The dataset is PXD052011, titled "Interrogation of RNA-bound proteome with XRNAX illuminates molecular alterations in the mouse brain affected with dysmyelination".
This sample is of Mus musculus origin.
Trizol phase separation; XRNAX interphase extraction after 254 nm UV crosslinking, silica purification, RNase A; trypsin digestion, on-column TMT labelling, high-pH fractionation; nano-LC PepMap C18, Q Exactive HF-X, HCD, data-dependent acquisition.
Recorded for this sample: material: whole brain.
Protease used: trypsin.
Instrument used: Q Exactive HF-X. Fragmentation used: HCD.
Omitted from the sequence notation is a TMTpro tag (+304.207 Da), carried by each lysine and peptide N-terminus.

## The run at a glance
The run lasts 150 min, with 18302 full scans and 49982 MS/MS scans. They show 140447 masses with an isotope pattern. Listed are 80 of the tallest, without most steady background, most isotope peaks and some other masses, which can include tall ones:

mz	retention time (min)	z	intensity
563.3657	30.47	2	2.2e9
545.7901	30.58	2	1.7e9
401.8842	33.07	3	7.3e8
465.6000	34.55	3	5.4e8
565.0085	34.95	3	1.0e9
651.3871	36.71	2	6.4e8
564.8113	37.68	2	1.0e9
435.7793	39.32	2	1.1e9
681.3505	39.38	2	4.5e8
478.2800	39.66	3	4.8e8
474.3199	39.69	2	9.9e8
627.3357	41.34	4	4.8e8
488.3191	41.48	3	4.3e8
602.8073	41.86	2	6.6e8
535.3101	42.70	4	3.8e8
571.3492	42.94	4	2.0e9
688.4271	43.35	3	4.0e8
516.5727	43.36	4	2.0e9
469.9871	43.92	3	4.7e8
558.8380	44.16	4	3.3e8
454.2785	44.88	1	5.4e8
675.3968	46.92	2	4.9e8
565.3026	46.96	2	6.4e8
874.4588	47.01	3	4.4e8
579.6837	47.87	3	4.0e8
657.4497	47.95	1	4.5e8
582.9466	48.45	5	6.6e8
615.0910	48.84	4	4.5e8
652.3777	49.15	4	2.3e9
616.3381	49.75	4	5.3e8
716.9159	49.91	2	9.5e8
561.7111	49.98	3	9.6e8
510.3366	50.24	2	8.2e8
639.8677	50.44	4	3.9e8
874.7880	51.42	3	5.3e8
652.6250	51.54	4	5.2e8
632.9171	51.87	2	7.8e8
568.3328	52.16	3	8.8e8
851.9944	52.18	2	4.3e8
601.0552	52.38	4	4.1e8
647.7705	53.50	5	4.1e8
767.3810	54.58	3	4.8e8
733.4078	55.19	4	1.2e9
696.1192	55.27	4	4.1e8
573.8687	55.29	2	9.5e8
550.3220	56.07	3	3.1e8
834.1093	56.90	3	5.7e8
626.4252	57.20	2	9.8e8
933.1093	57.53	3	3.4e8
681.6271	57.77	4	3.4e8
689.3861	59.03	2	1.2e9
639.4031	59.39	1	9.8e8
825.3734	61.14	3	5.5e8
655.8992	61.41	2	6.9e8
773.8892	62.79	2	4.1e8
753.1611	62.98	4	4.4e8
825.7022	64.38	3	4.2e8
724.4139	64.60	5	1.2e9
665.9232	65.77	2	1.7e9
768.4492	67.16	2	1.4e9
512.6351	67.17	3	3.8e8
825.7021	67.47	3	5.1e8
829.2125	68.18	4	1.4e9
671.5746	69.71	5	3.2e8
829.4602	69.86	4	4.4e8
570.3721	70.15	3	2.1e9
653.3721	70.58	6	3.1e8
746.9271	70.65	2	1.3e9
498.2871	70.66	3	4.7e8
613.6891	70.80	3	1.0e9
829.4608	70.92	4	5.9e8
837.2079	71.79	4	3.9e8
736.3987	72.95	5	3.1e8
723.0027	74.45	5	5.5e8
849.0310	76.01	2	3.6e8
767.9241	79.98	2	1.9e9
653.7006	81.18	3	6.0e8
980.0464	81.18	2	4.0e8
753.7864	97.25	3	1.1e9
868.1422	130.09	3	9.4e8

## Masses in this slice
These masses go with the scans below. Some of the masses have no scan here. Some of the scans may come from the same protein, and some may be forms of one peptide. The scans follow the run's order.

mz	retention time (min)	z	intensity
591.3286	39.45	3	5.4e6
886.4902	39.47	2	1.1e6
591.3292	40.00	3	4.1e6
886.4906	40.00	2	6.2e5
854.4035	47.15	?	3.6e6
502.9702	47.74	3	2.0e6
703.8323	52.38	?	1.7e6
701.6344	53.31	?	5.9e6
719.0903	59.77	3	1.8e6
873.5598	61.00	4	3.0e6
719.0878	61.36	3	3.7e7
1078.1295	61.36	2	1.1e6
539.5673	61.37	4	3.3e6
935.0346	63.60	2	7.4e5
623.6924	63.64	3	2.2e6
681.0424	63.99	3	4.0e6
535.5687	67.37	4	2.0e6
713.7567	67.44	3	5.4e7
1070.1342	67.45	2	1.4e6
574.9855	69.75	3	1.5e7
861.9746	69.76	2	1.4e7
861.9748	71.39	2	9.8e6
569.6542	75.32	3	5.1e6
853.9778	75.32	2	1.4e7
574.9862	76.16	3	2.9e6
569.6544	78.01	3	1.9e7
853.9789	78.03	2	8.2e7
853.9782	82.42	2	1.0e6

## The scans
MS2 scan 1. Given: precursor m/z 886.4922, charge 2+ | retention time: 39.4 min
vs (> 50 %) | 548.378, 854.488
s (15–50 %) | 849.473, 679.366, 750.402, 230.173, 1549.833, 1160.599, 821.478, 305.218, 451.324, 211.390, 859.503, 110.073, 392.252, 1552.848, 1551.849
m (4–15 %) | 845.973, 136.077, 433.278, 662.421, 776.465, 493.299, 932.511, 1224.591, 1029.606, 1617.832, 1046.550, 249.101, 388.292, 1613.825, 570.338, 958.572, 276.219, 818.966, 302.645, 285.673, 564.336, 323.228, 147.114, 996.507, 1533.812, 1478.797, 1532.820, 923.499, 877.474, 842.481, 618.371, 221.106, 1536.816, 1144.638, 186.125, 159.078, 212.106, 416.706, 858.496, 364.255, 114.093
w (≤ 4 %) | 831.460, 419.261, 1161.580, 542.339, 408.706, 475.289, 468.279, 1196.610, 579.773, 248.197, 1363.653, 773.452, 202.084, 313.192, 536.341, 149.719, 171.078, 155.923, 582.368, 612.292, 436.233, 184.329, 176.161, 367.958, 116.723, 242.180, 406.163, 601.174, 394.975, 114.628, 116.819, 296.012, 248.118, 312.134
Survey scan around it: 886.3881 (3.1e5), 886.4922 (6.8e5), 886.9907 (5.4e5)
Ion assignments:
- y1, 451.324
- y2, 548.378
- y3, 662.421
- y4, 776.465
- y5, 923.499
- b1, 392.252
- b2, 493.299
- b3, 564.336
- b4, 679.366
- b5, 750.402
- b6, 849.473
- b7, 996.507
- b9, 1224.591
- y5-CH4SO, 859.503
- y6-CH4SO, 958.572
- y7-CH4SO, 1029.606
- y8-CH4SO, 1144.638
- b2-H2O, 475.289
- b6-H2O, 831.460
- b7-CH4SO, 932.511
- b8-CH4SO, 1046.550
- b9-CH4SO, 1160.599
- a1, 364.255
- a3, 536.341
- a6, 821.478
- precursor-CH4SO++, 854.488
- precursor-H2O++, 877.474
- whole tag, 305.218
Ranked matches: {"STADAVM[+15.9949]NNPK": "confident"}
From: Hemoglobin subunit beta (HBB, P02070, Bos taurus) (or a close relative), a common contaminant

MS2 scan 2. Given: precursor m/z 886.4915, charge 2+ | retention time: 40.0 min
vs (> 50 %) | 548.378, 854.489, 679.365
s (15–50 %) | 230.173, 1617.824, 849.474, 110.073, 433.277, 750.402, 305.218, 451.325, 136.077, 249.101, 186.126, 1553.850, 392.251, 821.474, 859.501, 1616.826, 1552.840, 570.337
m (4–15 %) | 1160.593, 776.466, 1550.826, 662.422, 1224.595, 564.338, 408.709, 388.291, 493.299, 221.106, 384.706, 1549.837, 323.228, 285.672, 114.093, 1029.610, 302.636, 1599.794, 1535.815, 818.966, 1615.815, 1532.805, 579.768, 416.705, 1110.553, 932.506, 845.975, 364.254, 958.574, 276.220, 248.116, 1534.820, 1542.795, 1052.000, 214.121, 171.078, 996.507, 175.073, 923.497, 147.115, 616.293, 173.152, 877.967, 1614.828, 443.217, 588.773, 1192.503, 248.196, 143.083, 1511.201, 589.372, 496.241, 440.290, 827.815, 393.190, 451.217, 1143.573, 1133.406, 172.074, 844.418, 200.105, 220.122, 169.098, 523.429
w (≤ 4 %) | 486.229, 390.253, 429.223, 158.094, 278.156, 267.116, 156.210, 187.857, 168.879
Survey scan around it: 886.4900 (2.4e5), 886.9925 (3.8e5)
Same precursor as scan 1. Shared peaks include scan 1's b6, b7, b9, y1, y2, y3, y4 and y5.
Ion assignments:
- y1, 451.325
- y2, 548.378
- y3, 662.422
- y4, 776.466
- y5, 923.497
- b1, 392.251
- b2, 493.299
- b3, 564.338
- b4, 679.365
- b5, 750.402
- b6, 849.474
- b7, 996.507
- b8, 1110.553
- b9, 1224.595
- y5-CH4SO, 859.501
- y6-CH4SO, 958.574
- y7-CH4SO, 1029.610
- b7-CH4SO, 932.506
- b9-CH4SO, 1160.593
- a1, 364.254
- a6, 821.474
- precursor-CH4SO++, 854.489
- precursor-NH3++, 877.967
- whole tag, 305.218
Ranked matches: {"STADAVM[+15.9949]NNPK": "confident"}
From: Hemoglobin subunit beta (HBB, P02070, Bos taurus) (or a close relative), a common contaminant

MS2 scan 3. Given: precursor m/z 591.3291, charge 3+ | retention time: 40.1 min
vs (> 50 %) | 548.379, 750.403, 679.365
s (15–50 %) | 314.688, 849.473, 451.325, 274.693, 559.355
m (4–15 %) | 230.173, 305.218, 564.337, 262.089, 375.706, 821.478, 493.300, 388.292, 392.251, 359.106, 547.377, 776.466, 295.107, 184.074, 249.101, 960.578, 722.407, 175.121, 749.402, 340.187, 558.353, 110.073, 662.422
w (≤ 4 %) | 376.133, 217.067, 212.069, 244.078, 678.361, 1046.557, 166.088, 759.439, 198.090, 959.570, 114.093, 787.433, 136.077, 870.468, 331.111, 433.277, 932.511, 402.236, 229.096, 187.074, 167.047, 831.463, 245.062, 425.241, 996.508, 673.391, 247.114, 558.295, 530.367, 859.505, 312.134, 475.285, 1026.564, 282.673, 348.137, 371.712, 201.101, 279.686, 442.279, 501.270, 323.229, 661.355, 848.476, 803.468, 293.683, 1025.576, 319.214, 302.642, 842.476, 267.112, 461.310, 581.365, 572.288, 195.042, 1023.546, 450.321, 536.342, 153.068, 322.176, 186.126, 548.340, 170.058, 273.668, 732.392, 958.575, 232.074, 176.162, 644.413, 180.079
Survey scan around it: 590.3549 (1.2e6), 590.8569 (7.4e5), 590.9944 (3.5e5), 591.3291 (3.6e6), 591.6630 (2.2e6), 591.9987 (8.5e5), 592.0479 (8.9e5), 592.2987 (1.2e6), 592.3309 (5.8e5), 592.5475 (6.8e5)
Same neutral mass as scan 2, in a different charge state and at about the same time. The peaks in common include that scan's b4, b5, b6, b7, y1, y2, y3 and y4.
Ion assignments:
- y1, 451.325
- y2, 548.379
- y2++, 274.693
- y3, 662.422
- y4, 776.466
- b1, 392.251
- b2, 493.300
- b3, 564.337
- b4, 679.365
- b5, 750.403
- b6, 849.473
- b7, 996.508
- y2-H2O, 530.367
- y3-H2O, 644.413
- y4-NH3, 759.439
- y5-CH4SO, 859.505
- y6-CH4SO, 958.575
- b2-H2O, 475.285
- b4-H2O, 661.355
- b5-H2O, 732.392
- b6-H2O, 831.463
- b7-CH4SO, 932.511
- b8-CH4SO, 1046.557
- a3, 536.342
- a5, 722.407
- a6, 821.478
- int(AD), 187.074
- int(NN-CO), 201.101
- int(NN), 229.096
- int(VM[+15.9949]), 247.114
- int(M[+15.9949]N), 262.089
- int(M[+15.9949]NN), 376.133
- whole tag, 305.218
Ranked matches: {"STADAVM[+15.9949]NNPK": "confident"}
From: Hemoglobin subunit beta (HBB, P02070, Bos taurus) (or a close relative), a common contaminant

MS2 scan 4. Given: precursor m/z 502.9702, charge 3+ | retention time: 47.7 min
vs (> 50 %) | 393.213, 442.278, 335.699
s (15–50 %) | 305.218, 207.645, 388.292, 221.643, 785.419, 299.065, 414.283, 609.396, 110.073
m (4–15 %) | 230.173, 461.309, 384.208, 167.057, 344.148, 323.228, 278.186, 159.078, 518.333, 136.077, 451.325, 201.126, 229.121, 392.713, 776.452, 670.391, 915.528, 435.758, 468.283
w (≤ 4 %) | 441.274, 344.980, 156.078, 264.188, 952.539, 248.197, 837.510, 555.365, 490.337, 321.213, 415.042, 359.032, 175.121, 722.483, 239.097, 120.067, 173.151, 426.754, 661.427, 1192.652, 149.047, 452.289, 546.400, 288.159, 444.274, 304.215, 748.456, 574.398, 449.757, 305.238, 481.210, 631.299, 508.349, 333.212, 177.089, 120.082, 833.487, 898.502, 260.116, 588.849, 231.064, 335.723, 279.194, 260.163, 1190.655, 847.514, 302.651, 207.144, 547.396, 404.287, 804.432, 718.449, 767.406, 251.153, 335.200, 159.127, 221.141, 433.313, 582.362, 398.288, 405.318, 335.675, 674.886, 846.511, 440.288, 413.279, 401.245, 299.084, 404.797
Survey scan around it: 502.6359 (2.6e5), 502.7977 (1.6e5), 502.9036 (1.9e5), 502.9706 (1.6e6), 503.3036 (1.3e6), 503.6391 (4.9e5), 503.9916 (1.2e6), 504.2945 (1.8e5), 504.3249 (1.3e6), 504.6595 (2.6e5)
Ion assignments:
- y1, 120.067
- y2, 177.089
- y3, 609.396
- y4, 722.483
- y5, 837.510
- y6, 952.539
- b1, 442.278
- b1++, 221.643
- b2, 555.365
- b2++, 278.186
- b3, 670.391
- b3++, 335.699
- b4, 785.419
- b4++, 393.213
- b5, 898.502
- b5++, 449.757
- y2-H2O, 159.078
- b4-H2O, 767.406
- b4-H2O++, 384.208
- a1, 414.283
- int(LD-CO), 201.126
- int(LD), 229.121
- int(DD), 231.064
- int(LDD), 344.148
- int(KG), 490.337
- int(LK), 546.400
- int(DLK), 661.427
- int(DLKG), 718.449
- int(DDLK), 776.452
- imm(H), 110.073
- whole tag, 305.218
Ranked matches: {"HLDDLKGT": "confident"}
From: Hemoglobin subunit beta (HBB, P02070, Bos taurus) (or a close relative), a common contaminant

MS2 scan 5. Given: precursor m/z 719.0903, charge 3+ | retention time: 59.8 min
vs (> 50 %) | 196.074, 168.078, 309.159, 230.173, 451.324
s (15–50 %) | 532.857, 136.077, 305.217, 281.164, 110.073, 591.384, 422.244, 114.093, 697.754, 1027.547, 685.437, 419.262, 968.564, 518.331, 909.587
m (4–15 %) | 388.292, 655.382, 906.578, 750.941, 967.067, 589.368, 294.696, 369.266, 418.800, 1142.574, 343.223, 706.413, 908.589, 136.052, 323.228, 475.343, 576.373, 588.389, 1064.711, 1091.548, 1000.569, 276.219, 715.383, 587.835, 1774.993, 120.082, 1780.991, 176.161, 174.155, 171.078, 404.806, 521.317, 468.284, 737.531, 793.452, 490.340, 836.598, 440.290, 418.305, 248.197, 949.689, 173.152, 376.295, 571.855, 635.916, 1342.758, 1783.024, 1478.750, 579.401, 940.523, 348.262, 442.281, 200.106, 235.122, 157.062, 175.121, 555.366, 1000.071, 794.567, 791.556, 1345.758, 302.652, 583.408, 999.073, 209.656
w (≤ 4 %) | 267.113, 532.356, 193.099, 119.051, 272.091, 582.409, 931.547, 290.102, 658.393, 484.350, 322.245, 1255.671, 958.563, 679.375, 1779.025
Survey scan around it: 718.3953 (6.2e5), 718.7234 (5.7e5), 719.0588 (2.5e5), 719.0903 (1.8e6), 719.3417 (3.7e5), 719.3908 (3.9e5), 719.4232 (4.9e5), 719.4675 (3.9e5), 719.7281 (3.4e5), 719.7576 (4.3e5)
Ion assignments:
- y1, 451.324
- y3, 655.382
- y7, 1091.548
- b1, 737.531
- b1++, 369.266
- b2, 836.598
- b2++, 418.800
- b3++, 475.343
- b4, 1064.711
- b4++, 532.857
- b5++, 576.373
- b8++, 750.941
- y3-CH4SO, 591.384
- y4-CH4SO, 706.413
- y7-CH4SO, 1027.547
- y8-CH4SO, 1142.574
- precursor-CH4SO+++, 697.754
- imm(F), 120.082
- whole tag, 305.217
Ranked matches: {"KVLDSFSN[+0.9840]GM[+15.9949]K": "tentative"}
From: Hemoglobin subunit beta (HBB, P02070, Bos taurus) (or a close relative), a common contaminant, if the peptide is right

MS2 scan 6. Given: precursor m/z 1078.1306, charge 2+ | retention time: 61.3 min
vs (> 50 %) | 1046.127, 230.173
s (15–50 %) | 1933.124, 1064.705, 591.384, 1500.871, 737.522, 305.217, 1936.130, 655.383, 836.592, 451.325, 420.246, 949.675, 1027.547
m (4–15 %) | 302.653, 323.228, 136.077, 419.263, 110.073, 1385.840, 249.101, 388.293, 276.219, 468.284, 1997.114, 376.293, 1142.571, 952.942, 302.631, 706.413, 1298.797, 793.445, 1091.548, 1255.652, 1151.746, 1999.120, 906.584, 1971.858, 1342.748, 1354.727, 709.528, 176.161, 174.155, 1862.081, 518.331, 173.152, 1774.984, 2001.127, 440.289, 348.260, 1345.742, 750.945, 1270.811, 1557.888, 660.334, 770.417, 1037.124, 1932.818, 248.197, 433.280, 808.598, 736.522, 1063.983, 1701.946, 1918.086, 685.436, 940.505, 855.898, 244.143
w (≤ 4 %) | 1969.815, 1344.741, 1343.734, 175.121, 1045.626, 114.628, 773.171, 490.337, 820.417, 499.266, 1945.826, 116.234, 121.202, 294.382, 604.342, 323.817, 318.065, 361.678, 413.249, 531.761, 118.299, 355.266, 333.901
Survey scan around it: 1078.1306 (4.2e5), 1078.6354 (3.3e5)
Ion assignments:
- y1, 451.325
- y3, 655.383
- y4, 770.417
- y7, 1091.548
- y9++, 660.334
- b1, 737.522
- b2, 836.592
- b3, 949.675
- b4, 1064.705
- b5, 1151.746
- b6, 1298.797
- b7, 1385.840
- b8, 1500.871
- b8++, 750.945
- b9, 1557.888
- y3-CH4SO, 591.384
- y4-CH4SO, 706.413
- y5-CH4SO, 793.445
- y7-CH4SO, 1027.547
- y8-CH4SO, 1142.571
- y9-CH4SO, 1255.652
- y10-CH4SO, 1354.727
- a1, 709.528
- a2, 808.598
- a6, 1270.811
- precursor-CH4SO++, 1046.127
- whole tag, 305.217
Ranked matches: {"KVLDSFSN[+0.9840]GM[+15.9949]K": "confident"}
From: Hemoglobin subunit beta (HBB, P02070, Bos taurus) (or a close relative), a common contaminant

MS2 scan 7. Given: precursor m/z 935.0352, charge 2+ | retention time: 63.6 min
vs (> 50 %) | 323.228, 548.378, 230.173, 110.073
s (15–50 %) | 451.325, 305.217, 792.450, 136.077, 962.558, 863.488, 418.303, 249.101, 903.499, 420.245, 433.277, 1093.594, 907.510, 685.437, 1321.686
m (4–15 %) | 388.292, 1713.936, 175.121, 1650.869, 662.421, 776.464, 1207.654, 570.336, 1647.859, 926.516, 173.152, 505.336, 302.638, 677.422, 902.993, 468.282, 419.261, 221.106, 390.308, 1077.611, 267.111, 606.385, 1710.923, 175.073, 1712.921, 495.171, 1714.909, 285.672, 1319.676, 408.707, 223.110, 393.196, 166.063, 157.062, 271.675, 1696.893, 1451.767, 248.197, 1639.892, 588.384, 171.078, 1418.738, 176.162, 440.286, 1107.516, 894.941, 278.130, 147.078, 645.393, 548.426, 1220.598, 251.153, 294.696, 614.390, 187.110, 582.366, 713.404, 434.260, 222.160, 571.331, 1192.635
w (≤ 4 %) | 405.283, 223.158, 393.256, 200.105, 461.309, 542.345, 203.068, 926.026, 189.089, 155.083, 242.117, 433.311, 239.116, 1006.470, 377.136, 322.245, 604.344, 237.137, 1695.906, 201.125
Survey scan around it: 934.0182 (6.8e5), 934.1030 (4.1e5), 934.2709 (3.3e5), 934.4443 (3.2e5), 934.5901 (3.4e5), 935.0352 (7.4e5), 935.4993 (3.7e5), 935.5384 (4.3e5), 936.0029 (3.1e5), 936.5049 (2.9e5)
Relative to scan 1, this peptide measures about 97.09 Da heavier. Recurring here: scan 1's y1, y2, y3 and y4. Shifted by that mass: that scan's b7 to 1093.594 (b8 here), b9 to 1321.686 (b10 here).
Ion assignments:
- y1, 451.325
- y2, 548.378
- y3, 662.421
- y4, 776.464
- y5, 907.510
- y7, 1077.611
- y8, 1192.635
- y11, 1451.767
- b1, 418.303
- b2, 505.336
- b3, 606.385
- b4, 677.422
- b5, 792.450
- b6, 863.488
- b7, 962.558
- b8, 1093.594
- b9, 1207.654
- b10, 1321.686
- b11, 1418.738
- y1-H2O, 433.311
- y3-NH3, 645.393
- a1, 390.308
- precursor-H2O++, 926.026
- precursor-NH3++, 926.516
- whole tag, 305.217
Ranked matches: {"LSTADAVMNNPK": "confident"}
From: Hemoglobin subunit beta (HBB, P02070, Bos taurus) (or a close relative), a common contaminant

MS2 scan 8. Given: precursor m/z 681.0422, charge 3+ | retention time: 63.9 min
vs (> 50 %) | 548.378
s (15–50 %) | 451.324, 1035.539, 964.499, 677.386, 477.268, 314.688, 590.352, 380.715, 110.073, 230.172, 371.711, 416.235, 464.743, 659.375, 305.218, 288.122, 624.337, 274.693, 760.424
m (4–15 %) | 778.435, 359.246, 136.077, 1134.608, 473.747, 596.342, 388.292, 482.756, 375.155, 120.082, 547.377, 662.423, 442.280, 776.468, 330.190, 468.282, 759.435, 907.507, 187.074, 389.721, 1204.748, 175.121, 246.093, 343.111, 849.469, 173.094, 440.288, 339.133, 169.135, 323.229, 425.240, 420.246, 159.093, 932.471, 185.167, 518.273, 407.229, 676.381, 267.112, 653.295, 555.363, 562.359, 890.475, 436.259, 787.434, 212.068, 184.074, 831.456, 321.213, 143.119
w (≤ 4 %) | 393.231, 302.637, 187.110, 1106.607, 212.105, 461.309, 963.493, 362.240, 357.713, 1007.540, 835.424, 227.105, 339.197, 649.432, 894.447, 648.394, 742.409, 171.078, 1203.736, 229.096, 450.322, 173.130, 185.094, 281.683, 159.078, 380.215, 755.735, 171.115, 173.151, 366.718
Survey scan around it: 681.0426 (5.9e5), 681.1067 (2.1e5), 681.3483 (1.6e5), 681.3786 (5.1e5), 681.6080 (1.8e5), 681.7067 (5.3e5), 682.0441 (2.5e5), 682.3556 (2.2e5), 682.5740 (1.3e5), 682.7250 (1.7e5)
Compared with scan 7, the neutral mass is about 172.05 Da heavier. Shared peaks include scan 7's y1, y2, y3, y4 and y5. Shifted by that mass: scan 7's b1 to 590.352 (b3 here), b2 to 677.386 (b4 here), b3 to 778.435 (b5 here), b4 to 849.469 (b6 here), b5 to 964.499 (b7 here).
Ion assignments:
- y1, 451.324
- y2, 548.378
- y2++, 274.693
- y3, 662.423
- y4, 776.468
- y5, 907.507
- b1, 362.240
- b2, 477.268
- b3, 590.352
- b4, 677.386
- b5, 778.435
- b6, 849.469
- b7, 964.499
- b8, 1035.539
- b9, 1134.608
- y4-NH3, 759.435
- y5-NH3, 890.475
- b4-H2O, 659.375
- b5-H2O, 760.424
- b6-H2O, 831.456
- a3, 562.359
- a8, 1007.540
- a9, 1106.607
- int(AV-CO), 143.119
- int(AD-CO), 159.078
- int(AV), 171.115
- int(TA), 173.094
- int(AD), 187.074
- int(NP), 212.105
- int(NN), 229.096
- int(MN), 246.093
- int(TAD), 288.122
- int(STAD), 375.155
- whole tag, 305.218
Ranked matches: {"GDLSTADAVMNNPK": "confident"}
From: Hemoglobin subunit beta (HBB, P02070, Bos taurus) (or a close relative), a common contaminant

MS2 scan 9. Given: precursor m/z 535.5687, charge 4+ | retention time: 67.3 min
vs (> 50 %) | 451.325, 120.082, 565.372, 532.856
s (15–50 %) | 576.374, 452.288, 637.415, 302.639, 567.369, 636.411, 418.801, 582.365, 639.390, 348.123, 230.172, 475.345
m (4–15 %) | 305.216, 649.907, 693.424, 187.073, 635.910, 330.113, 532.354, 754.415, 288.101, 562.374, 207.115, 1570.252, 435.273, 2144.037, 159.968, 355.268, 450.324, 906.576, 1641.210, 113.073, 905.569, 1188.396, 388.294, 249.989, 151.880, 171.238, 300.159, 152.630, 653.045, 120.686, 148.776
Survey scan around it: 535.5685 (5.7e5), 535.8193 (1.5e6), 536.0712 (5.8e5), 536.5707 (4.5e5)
Compared with scan 6, the neutral mass is about 16.00 Da lighter. The peaks in common include scan 6's y1. Shifted by that mass: scan 6's y3 to 639.390, y4 to 754.415.
Ion assignments:
- y1, 451.325
- y2, 582.365
- y3, 639.390
- y4, 754.415
- b2++, 418.801
- b3++, 475.345
- b4++, 532.856
- b5++, 576.374
- b6++, 649.907
- b7++, 693.424
- b5-H2O++, 567.369
- imm(F), 120.082
- whole tag, 305.216
Ranked matches: {"KVLDSFSN[+0.9840]GMK": "fairly confident"}
From: Hemoglobin subunit beta (HBB, P02070, Bos taurus) (or a close relative), a common contaminant

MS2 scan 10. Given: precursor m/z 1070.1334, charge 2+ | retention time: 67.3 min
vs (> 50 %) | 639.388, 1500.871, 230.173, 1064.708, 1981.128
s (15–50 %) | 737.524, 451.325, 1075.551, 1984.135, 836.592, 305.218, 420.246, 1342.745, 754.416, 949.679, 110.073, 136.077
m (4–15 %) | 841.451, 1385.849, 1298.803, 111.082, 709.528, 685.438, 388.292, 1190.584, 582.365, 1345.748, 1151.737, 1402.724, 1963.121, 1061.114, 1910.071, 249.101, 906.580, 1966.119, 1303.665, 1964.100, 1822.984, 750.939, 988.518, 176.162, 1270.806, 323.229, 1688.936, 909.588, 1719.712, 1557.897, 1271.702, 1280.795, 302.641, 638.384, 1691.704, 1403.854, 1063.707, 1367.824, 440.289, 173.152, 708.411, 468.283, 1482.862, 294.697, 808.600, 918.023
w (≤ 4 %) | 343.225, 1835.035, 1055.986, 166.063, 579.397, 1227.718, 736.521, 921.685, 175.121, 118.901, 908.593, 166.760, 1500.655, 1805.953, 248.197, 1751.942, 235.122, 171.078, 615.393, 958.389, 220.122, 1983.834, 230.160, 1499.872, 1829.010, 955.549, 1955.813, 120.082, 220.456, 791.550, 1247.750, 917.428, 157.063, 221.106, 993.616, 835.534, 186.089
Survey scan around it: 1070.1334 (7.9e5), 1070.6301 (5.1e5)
The same neutral mass as scan 9, at another charge and at about the same time. The peaks in common include scan 9's y1, y2, y3 and y4.
Ion assignments:
- y1, 451.325
- y2, 582.365
- y3, 639.388
- y4, 754.416
- y5, 841.451
- y6, 988.518
- y7, 1075.551
- y8, 1190.584
- y9, 1303.665
- y10, 1402.724
- b1, 737.524
- b2, 836.592
- b3, 949.679
- b4, 1064.708
- b5, 1151.737
- b6, 1298.803
- b7, 1385.849
- b8, 1500.871
- b8++, 750.939
- b9, 1557.897
- b10, 1688.936
- b6-H2O, 1280.795
- b7-H2O, 1367.824
- b8-H2O, 1482.862
- a1, 709.528
- a2, 808.600
- a3, 921.685
- a6, 1270.806
- imm(F), 120.082
- whole tag, 305.218
Ranked matches: {"KVLDSFSN[+0.9840]GMK": "confident"}
From: Hemoglobin subunit beta (HBB, P02070, Bos taurus) (or a close relative), a common contaminant

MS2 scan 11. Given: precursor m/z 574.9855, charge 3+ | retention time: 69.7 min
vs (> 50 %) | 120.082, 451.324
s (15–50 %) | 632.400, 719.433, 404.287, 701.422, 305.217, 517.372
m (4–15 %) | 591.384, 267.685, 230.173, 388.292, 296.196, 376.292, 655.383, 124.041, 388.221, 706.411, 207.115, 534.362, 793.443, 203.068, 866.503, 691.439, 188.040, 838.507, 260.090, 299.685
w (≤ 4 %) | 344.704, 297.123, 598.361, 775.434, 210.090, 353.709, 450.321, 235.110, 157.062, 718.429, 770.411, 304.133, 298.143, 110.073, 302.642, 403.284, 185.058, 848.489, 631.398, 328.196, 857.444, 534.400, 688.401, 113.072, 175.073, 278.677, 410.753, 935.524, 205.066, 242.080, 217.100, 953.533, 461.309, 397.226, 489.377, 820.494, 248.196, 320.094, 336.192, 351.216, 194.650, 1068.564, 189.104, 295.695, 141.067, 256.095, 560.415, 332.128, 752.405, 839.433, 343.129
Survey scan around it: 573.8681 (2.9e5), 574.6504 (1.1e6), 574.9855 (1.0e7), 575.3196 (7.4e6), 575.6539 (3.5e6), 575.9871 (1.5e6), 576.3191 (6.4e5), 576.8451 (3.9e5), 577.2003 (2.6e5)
Against scan 6, the neutral mass is about 432.31 Da lighter. The peaks in common include that scan's y1, y3 and y4. Shifted by that mass: that scan's b2 to 404.287 (b1 here), b3 to 517.372 (b2 here), b4 to 632.400 (b3 here), b5 to 719.433 (b4 here), b6 to 866.503 (b5 here).
Ion assignments:
- y1, 451.324
- y2, 598.361
- y2++, 299.685
- y3, 655.383
- y3++, 328.196
- y4, 770.411
- y5, 857.444
- b1, 404.287
- b2, 517.372
- b3, 632.400
- b4, 719.433
- b5, 866.503
- b6, 953.533
- b7, 1068.564
- y2-CH4SO, 534.362
- y2-CH4SO++, 267.685
- y3-CH4SO, 591.384
- y3-CH4SO++, 296.196
- y4-CH4SO, 706.411
- y4-H2O, 752.405
- y5-CH4SO, 793.443
- y5-H2O, 839.433
- b4-H2O, 701.422
- b5-H2O, 848.489
- b6-H2O, 935.524
- a1, 376.292
- a2, 489.377
- a4, 691.439
- a5, 838.507
- int(DS-CO), 175.073
- int(DS-H2O), 185.058
- int(DS), 203.068
- int(GM[+15.9949]), 205.066
- int(SF-CO), 207.115
- int(SF-H2O), 217.100
- int(SF), 235.110
- int(SN[+0.9840]G-H2O), 242.080
- int(SN[+0.9840]G), 260.090
- int(N[+0.9840]GM[+15.9949]), 320.094
- imm(F), 120.082
- whole tag, 305.217
Ranked matches: {"VLDSFSN[+0.9840]GM[+15.9949]K": "confident"}
From: Hemoglobin subunit beta (HBB, P02070, Bos taurus) (or a close relative), a common contaminant

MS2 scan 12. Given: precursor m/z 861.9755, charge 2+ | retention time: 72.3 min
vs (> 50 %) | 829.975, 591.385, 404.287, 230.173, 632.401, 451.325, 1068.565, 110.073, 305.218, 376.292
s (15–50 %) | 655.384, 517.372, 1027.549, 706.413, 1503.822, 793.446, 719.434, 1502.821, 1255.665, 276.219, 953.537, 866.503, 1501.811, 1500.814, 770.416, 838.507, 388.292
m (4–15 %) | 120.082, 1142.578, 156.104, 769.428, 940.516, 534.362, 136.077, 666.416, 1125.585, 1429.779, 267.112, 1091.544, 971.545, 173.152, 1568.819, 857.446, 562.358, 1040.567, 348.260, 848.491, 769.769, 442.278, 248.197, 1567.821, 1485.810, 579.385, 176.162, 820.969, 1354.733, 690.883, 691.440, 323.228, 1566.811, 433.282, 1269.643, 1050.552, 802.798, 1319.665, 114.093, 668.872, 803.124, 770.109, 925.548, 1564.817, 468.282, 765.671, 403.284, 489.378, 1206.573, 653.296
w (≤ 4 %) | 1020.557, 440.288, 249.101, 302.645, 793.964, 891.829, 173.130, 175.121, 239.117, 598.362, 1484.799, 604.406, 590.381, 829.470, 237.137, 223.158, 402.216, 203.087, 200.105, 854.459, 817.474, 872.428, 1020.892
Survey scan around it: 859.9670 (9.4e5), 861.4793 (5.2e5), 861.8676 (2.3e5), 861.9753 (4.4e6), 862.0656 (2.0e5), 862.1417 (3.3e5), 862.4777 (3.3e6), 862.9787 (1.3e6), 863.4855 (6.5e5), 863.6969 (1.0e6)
Same neutral mass as scan 11, at another charge, but 3 min later. Recurring here: that scan's b5, b6, b7, y1, y2, y3, y4 and y5.
Ion assignments:
- y1, 451.325
- y2, 598.362
- y3, 655.384
- y4, 770.416
- y5, 857.446
- y7, 1091.544
- y8, 1206.573
- y9, 1319.665
- b1, 404.287
- b2, 517.372
- b3, 632.401
- b4, 719.434
- b5, 866.503
- b6, 953.537
- b7, 1068.565
- b8, 1125.585
- y2-CH4SO, 534.362
- y3-CH4SO, 591.385
- y4-CH4SO, 706.413
- y5-CH4SO, 793.446
- y6-CH4SO, 940.516
- y7-CH4SO, 1027.549
- y8-CH4SO, 1142.578
- y9-CH4SO, 1255.665
- b5-H2O, 848.491
- b7-H2O, 1050.552
- a1, 376.292
- a2, 489.378
- a3, 604.406
- a4, 691.440
- a5, 838.507
- a6, 925.548
- a7, 1040.567
- precursor-CH4SO++, 829.975
- imm(F), 120.082
- whole tag, 305.218
Ranked matches: {"VLDSFSN[+0.9840]GM[+15.9949]K": "confident"}
From: Hemoglobin subunit beta (HBB, P02070, Bos taurus) (or a close relative), a common contaminant

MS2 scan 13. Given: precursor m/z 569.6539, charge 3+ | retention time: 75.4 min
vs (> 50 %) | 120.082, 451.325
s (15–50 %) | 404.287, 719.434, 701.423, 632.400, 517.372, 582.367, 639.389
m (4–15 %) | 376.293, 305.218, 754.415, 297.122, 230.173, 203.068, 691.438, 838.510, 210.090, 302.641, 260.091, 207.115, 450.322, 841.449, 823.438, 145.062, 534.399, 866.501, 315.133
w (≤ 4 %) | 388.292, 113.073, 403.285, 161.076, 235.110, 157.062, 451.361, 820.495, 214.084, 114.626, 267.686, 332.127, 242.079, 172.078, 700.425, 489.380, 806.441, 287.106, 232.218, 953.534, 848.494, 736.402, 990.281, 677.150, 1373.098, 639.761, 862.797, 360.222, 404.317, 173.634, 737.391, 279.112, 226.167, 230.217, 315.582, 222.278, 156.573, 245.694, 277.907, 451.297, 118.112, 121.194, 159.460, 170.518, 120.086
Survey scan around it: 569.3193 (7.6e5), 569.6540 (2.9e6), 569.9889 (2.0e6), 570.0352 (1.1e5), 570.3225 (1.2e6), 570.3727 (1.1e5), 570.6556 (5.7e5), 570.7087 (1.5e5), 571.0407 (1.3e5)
Compared with scan 11, the neutral mass is about 15.99 Da lighter. Recurring here: scan 11's b1, b2, b3, b4, b5, b6 and y1. Moved by the same mass: that scan's y2 to 582.367, y3 to 639.389, y4 to 754.415, y5 to 841.449.
Ion assignments:
- y1, 451.325
- y1++, 226.167
- y2, 582.367
- y3, 639.389
- y4, 754.415
- y5, 841.449
- b1, 404.287
- b2, 517.372
- b3, 632.400
- b4, 719.434
- b5, 866.501
- b6, 953.534
- y4-H2O, 736.402
- y4-NH3, 737.391
- y5-H2O, 823.438
- b4-H2O, 701.423
- b5-H2O, 848.494
- a1, 376.293
- a2, 489.380
- a4, 691.438
- a5, 838.510
- int(DS), 203.068
- int(SF-CO), 207.115
- int(SF), 235.110
- int(SN[+0.9840]G-H2O), 242.079
- int(SN[+0.9840]G), 260.091
- imm(F), 120.082
- whole tag, 305.218
Ranked matches: {"VLDSFSN[+0.9840]GMK": "fairly confident"}
From: Hemoglobin subunit beta (HBB, P02070, Bos taurus) (or a close relative), a common contaminant

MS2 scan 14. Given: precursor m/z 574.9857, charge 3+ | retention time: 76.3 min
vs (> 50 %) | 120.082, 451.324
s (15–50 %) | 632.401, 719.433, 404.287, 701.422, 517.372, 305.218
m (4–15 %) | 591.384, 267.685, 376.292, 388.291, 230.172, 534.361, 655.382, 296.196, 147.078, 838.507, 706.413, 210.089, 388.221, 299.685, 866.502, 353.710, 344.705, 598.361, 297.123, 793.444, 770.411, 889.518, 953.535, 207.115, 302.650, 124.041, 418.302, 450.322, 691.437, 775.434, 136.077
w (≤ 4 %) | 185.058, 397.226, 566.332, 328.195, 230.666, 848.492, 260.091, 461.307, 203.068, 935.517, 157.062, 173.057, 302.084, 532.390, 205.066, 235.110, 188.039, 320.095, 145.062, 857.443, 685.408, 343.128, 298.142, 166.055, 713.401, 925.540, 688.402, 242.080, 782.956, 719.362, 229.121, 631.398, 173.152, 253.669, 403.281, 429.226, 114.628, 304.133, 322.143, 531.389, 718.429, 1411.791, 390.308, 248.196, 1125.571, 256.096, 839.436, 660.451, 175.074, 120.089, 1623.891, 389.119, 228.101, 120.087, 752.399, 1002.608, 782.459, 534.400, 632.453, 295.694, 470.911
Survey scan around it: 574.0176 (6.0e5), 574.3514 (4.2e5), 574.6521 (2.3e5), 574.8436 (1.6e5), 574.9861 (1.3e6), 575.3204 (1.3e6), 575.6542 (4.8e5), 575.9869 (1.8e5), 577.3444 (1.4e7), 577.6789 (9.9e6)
The same precursor as scan 11, but 7 min later. The peaks in common include scan 11's b6, y1, y2, y2++, y3, y3++, y4 and y5.
Ion assignments:
- y1, 451.324
- y2, 598.361
- y2++, 299.685
- y3, 655.382
- y3++, 328.195
- y4, 770.411
- y5, 857.443
- y5++, 429.226
- b1, 404.287
- b2, 517.372
- b3, 632.401
- b4, 719.433
- b5, 866.502
- b6, 953.535
- y2-CH4SO, 534.361
- y2-CH4SO++, 267.685
- y3-CH4SO, 591.384
- y3-CH4SO++, 296.196
- y4-CH4SO, 706.413
- y4-H2O, 752.399
- y5-CH4SO, 793.444
- y5-H2O, 839.436
- y5-CH4SO++, 397.226
- b4-H2O, 701.422
- b5-H2O, 848.492
- b6-H2O, 935.517
- a1, 376.292
- a4, 691.437
- a5, 838.507
- a6, 925.540
- int(N[+0.9840]G-CO), 145.062
- int(N[+0.9840]G), 173.057
- int(DS-CO), 175.074
- int(DS-H2O), 185.058
- int(DS), 203.068
- int(GM[+15.9949]), 205.066
- int(SF-CO), 207.115
- int(LD), 229.121
- int(SF), 235.110
- int(SN[+0.9840]G-H2O), 242.080
- int(SN[+0.9840]G), 260.091
- int(SFS-H2O), 304.133
- int(N[+0.9840]GM[+15.9949]), 320.095
- int(SFS), 322.143
- imm(F), 120.082
- whole tag, 305.218
Ranked matches: {"VLDSFSN[+0.9840]GM[+15.9949]K": "confident"}
From: Hemoglobin subunit beta (HBB, P02070, Bos taurus) (or a close relative), a common contaminant

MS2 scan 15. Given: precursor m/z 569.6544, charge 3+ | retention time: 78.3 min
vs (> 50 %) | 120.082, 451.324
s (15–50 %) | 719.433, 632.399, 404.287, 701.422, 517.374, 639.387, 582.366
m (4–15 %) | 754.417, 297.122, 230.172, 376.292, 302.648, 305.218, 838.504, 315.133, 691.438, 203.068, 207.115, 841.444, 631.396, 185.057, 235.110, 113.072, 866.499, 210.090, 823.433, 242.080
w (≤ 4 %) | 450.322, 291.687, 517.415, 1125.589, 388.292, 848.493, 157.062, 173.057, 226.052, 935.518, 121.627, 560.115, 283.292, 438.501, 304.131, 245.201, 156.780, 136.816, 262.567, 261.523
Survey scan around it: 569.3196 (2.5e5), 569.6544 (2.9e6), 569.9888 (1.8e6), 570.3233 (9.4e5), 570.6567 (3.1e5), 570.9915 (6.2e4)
Same precursor as scan 13, but 3 min later. Recurring here: that scan's b3, b4, b5, y1, y2, y3, y4 and y5.
Ion assignments:
- y1, 451.324
- y2, 582.366
- y2++, 291.687
- y3, 639.387
- y4, 754.417
- y5, 841.444
- b1, 404.287
- b2, 517.374
- b3, 632.399
- b4, 719.433
- b5, 866.499
- b8, 1125.589
- y5-H2O, 823.433
- b4-H2O, 701.422
- b5-H2O, 848.493
- b6-H2O, 935.518
- a1, 376.292
- a4, 691.438
- a5, 838.504
- int(N[+0.9840]G), 173.057
- int(DS-H2O), 185.057
- int(DS), 203.068
- int(SF-CO), 207.115
- int(SF), 235.110
- imm(F), 120.082
- whole tag, 305.218
Ranked matches: {"VLDSFSN[+0.9840]GMK": "confident"}
From: Hemoglobin subunit beta (HBB, P02070, Bos taurus) (or a close relative), a common contaminant

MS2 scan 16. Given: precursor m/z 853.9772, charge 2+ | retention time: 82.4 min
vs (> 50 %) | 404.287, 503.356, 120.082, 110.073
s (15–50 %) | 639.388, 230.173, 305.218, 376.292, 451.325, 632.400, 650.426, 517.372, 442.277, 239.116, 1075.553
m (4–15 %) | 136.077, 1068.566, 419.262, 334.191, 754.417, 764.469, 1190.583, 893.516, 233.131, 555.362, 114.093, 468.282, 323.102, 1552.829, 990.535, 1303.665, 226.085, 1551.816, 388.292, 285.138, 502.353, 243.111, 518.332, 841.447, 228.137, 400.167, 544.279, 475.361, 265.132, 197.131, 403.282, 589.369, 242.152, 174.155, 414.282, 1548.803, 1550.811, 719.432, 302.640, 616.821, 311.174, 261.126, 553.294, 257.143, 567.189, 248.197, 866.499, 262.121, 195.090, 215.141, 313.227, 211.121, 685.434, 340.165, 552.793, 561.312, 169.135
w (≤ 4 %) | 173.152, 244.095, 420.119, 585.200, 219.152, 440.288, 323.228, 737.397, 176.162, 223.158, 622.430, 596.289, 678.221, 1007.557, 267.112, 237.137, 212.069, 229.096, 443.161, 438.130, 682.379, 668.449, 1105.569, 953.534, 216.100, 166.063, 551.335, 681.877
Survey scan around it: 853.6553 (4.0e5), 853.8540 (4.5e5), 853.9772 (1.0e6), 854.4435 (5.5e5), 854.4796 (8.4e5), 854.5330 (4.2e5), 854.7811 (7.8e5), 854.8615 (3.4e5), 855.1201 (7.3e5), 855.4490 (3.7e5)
The same neutral mass as scan 13, in a different charge state, but 7 min later. The peaks in common include scan 13's b3, b4, b5, b6, y1, y3, y4 and y5.
Ion assignments:
- y1, 451.325
- y3, 639.388
- y4, 754.417
- y5, 841.447
- y7, 1075.553
- y8, 1190.583
- y9, 1303.665
- b1, 404.287
- b2, 517.372
- b3, 632.400
- b4, 719.432
- b5, 866.499
- b6, 953.534
- b7, 1068.566
- y4-NH3, 737.397
- a1, 376.292
- imm(F), 120.082
- whole tag, 305.218
Ranked matches: {"VLDSFSN[+0.9840]GMK": "confident"}
From: Hemoglobin subunit beta (HBB, P02070, Bos taurus) (or a close relative), a common contaminant

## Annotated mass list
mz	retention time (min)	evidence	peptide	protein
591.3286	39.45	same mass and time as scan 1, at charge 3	STADAVM[+15.9949]NNPK	HBB of Bos taurus (or a close relative), a contaminant
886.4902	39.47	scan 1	STADAVM[+15.9949]NNPK	HBB of Bos taurus (or a close relative), a contaminant
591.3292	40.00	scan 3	STADAVM[+15.9949]NNPK	HBB of Bos taurus (or a close relative), a contaminant
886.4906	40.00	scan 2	STADAVM[+15.9949]NNPK	HBB of Bos taurus (or a close relative), a contaminant
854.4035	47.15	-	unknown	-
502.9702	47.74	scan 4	HLDDLKGT	HBB of Bos taurus (or a close relative), a contaminant
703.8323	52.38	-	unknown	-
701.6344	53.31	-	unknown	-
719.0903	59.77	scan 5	KVLDSFSN[+0.9840]GM[+15.9949]K (only a guess)	HBB of Bos taurus (or a close relative), a contaminant, if the peptide is right
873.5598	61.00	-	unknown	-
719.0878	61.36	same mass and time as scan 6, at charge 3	KVLDSFSN[+0.9840]GM[+15.9949]K	HBB of Bos taurus (or a close relative), a contaminant
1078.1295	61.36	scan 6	KVLDSFSN[+0.9840]GM[+15.9949]K	HBB of Bos taurus (or a close relative), a contaminant
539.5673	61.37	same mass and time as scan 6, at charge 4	KVLDSFSN[+0.9840]GM[+15.9949]K	HBB of Bos taurus (or a close relative), a contaminant
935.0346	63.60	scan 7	LSTADAVMNNPK	HBB of Bos taurus (or a close relative), a contaminant
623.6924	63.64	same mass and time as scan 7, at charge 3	LSTADAVMNNPK	HBB of Bos taurus (or a close relative), a contaminant
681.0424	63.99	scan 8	GDLSTADAVMNNPK	HBB of Bos taurus (or a close relative), a contaminant
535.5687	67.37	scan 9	KVLDSFSN[+0.9840]GMK	HBB of Bos taurus (or a close relative), a contaminant
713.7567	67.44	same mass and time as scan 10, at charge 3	KVLDSFSN[+0.9840]GMK	HBB of Bos taurus (or a close relative), a contaminant
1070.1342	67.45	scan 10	KVLDSFSN[+0.9840]GMK	HBB of Bos taurus (or a close relative), a contaminant
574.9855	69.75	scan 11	VLDSFSN[+0.9840]GM[+15.9949]K	HBB of Bos taurus (or a close relative), a contaminant
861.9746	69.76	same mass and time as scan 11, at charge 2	VLDSFSN[+0.9840]GM[+15.9949]K	HBB of Bos taurus (or a close relative), a contaminant
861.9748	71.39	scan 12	VLDSFSN[+0.9840]GM[+15.9949]K	HBB of Bos taurus (or a close relative), a contaminant
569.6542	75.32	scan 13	VLDSFSN[+0.9840]GMK	HBB of Bos taurus (or a close relative), a contaminant
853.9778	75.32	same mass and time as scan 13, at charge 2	VLDSFSN[+0.9840]GMK	HBB of Bos taurus (or a close relative), a contaminant
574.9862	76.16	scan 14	VLDSFSN[+0.9840]GM[+15.9949]K	HBB of Bos taurus (or a close relative), a contaminant
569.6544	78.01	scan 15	VLDSFSN[+0.9840]GMK	HBB of Bos taurus (or a close relative), a contaminant
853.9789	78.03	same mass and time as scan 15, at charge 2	VLDSFSN[+0.9840]GMK	HBB of Bos taurus (or a close relative), a contaminant
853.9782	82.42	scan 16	VLDSFSN[+0.9840]GMK	HBB of Bos taurus (or a close relative), a contaminant

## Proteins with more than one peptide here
- Scans 1, 2, 3, 4, 6, 7, 8, 9, 10, 11, 12, 13, 14, 15 and 16: 6 peptides of Hemoglobin subunit beta (HBB, P02070, Bos taurus), a common contaminant. These scans cover residues 45-58 and 65-83 of its 145 residues. Scan 5 may belong here too.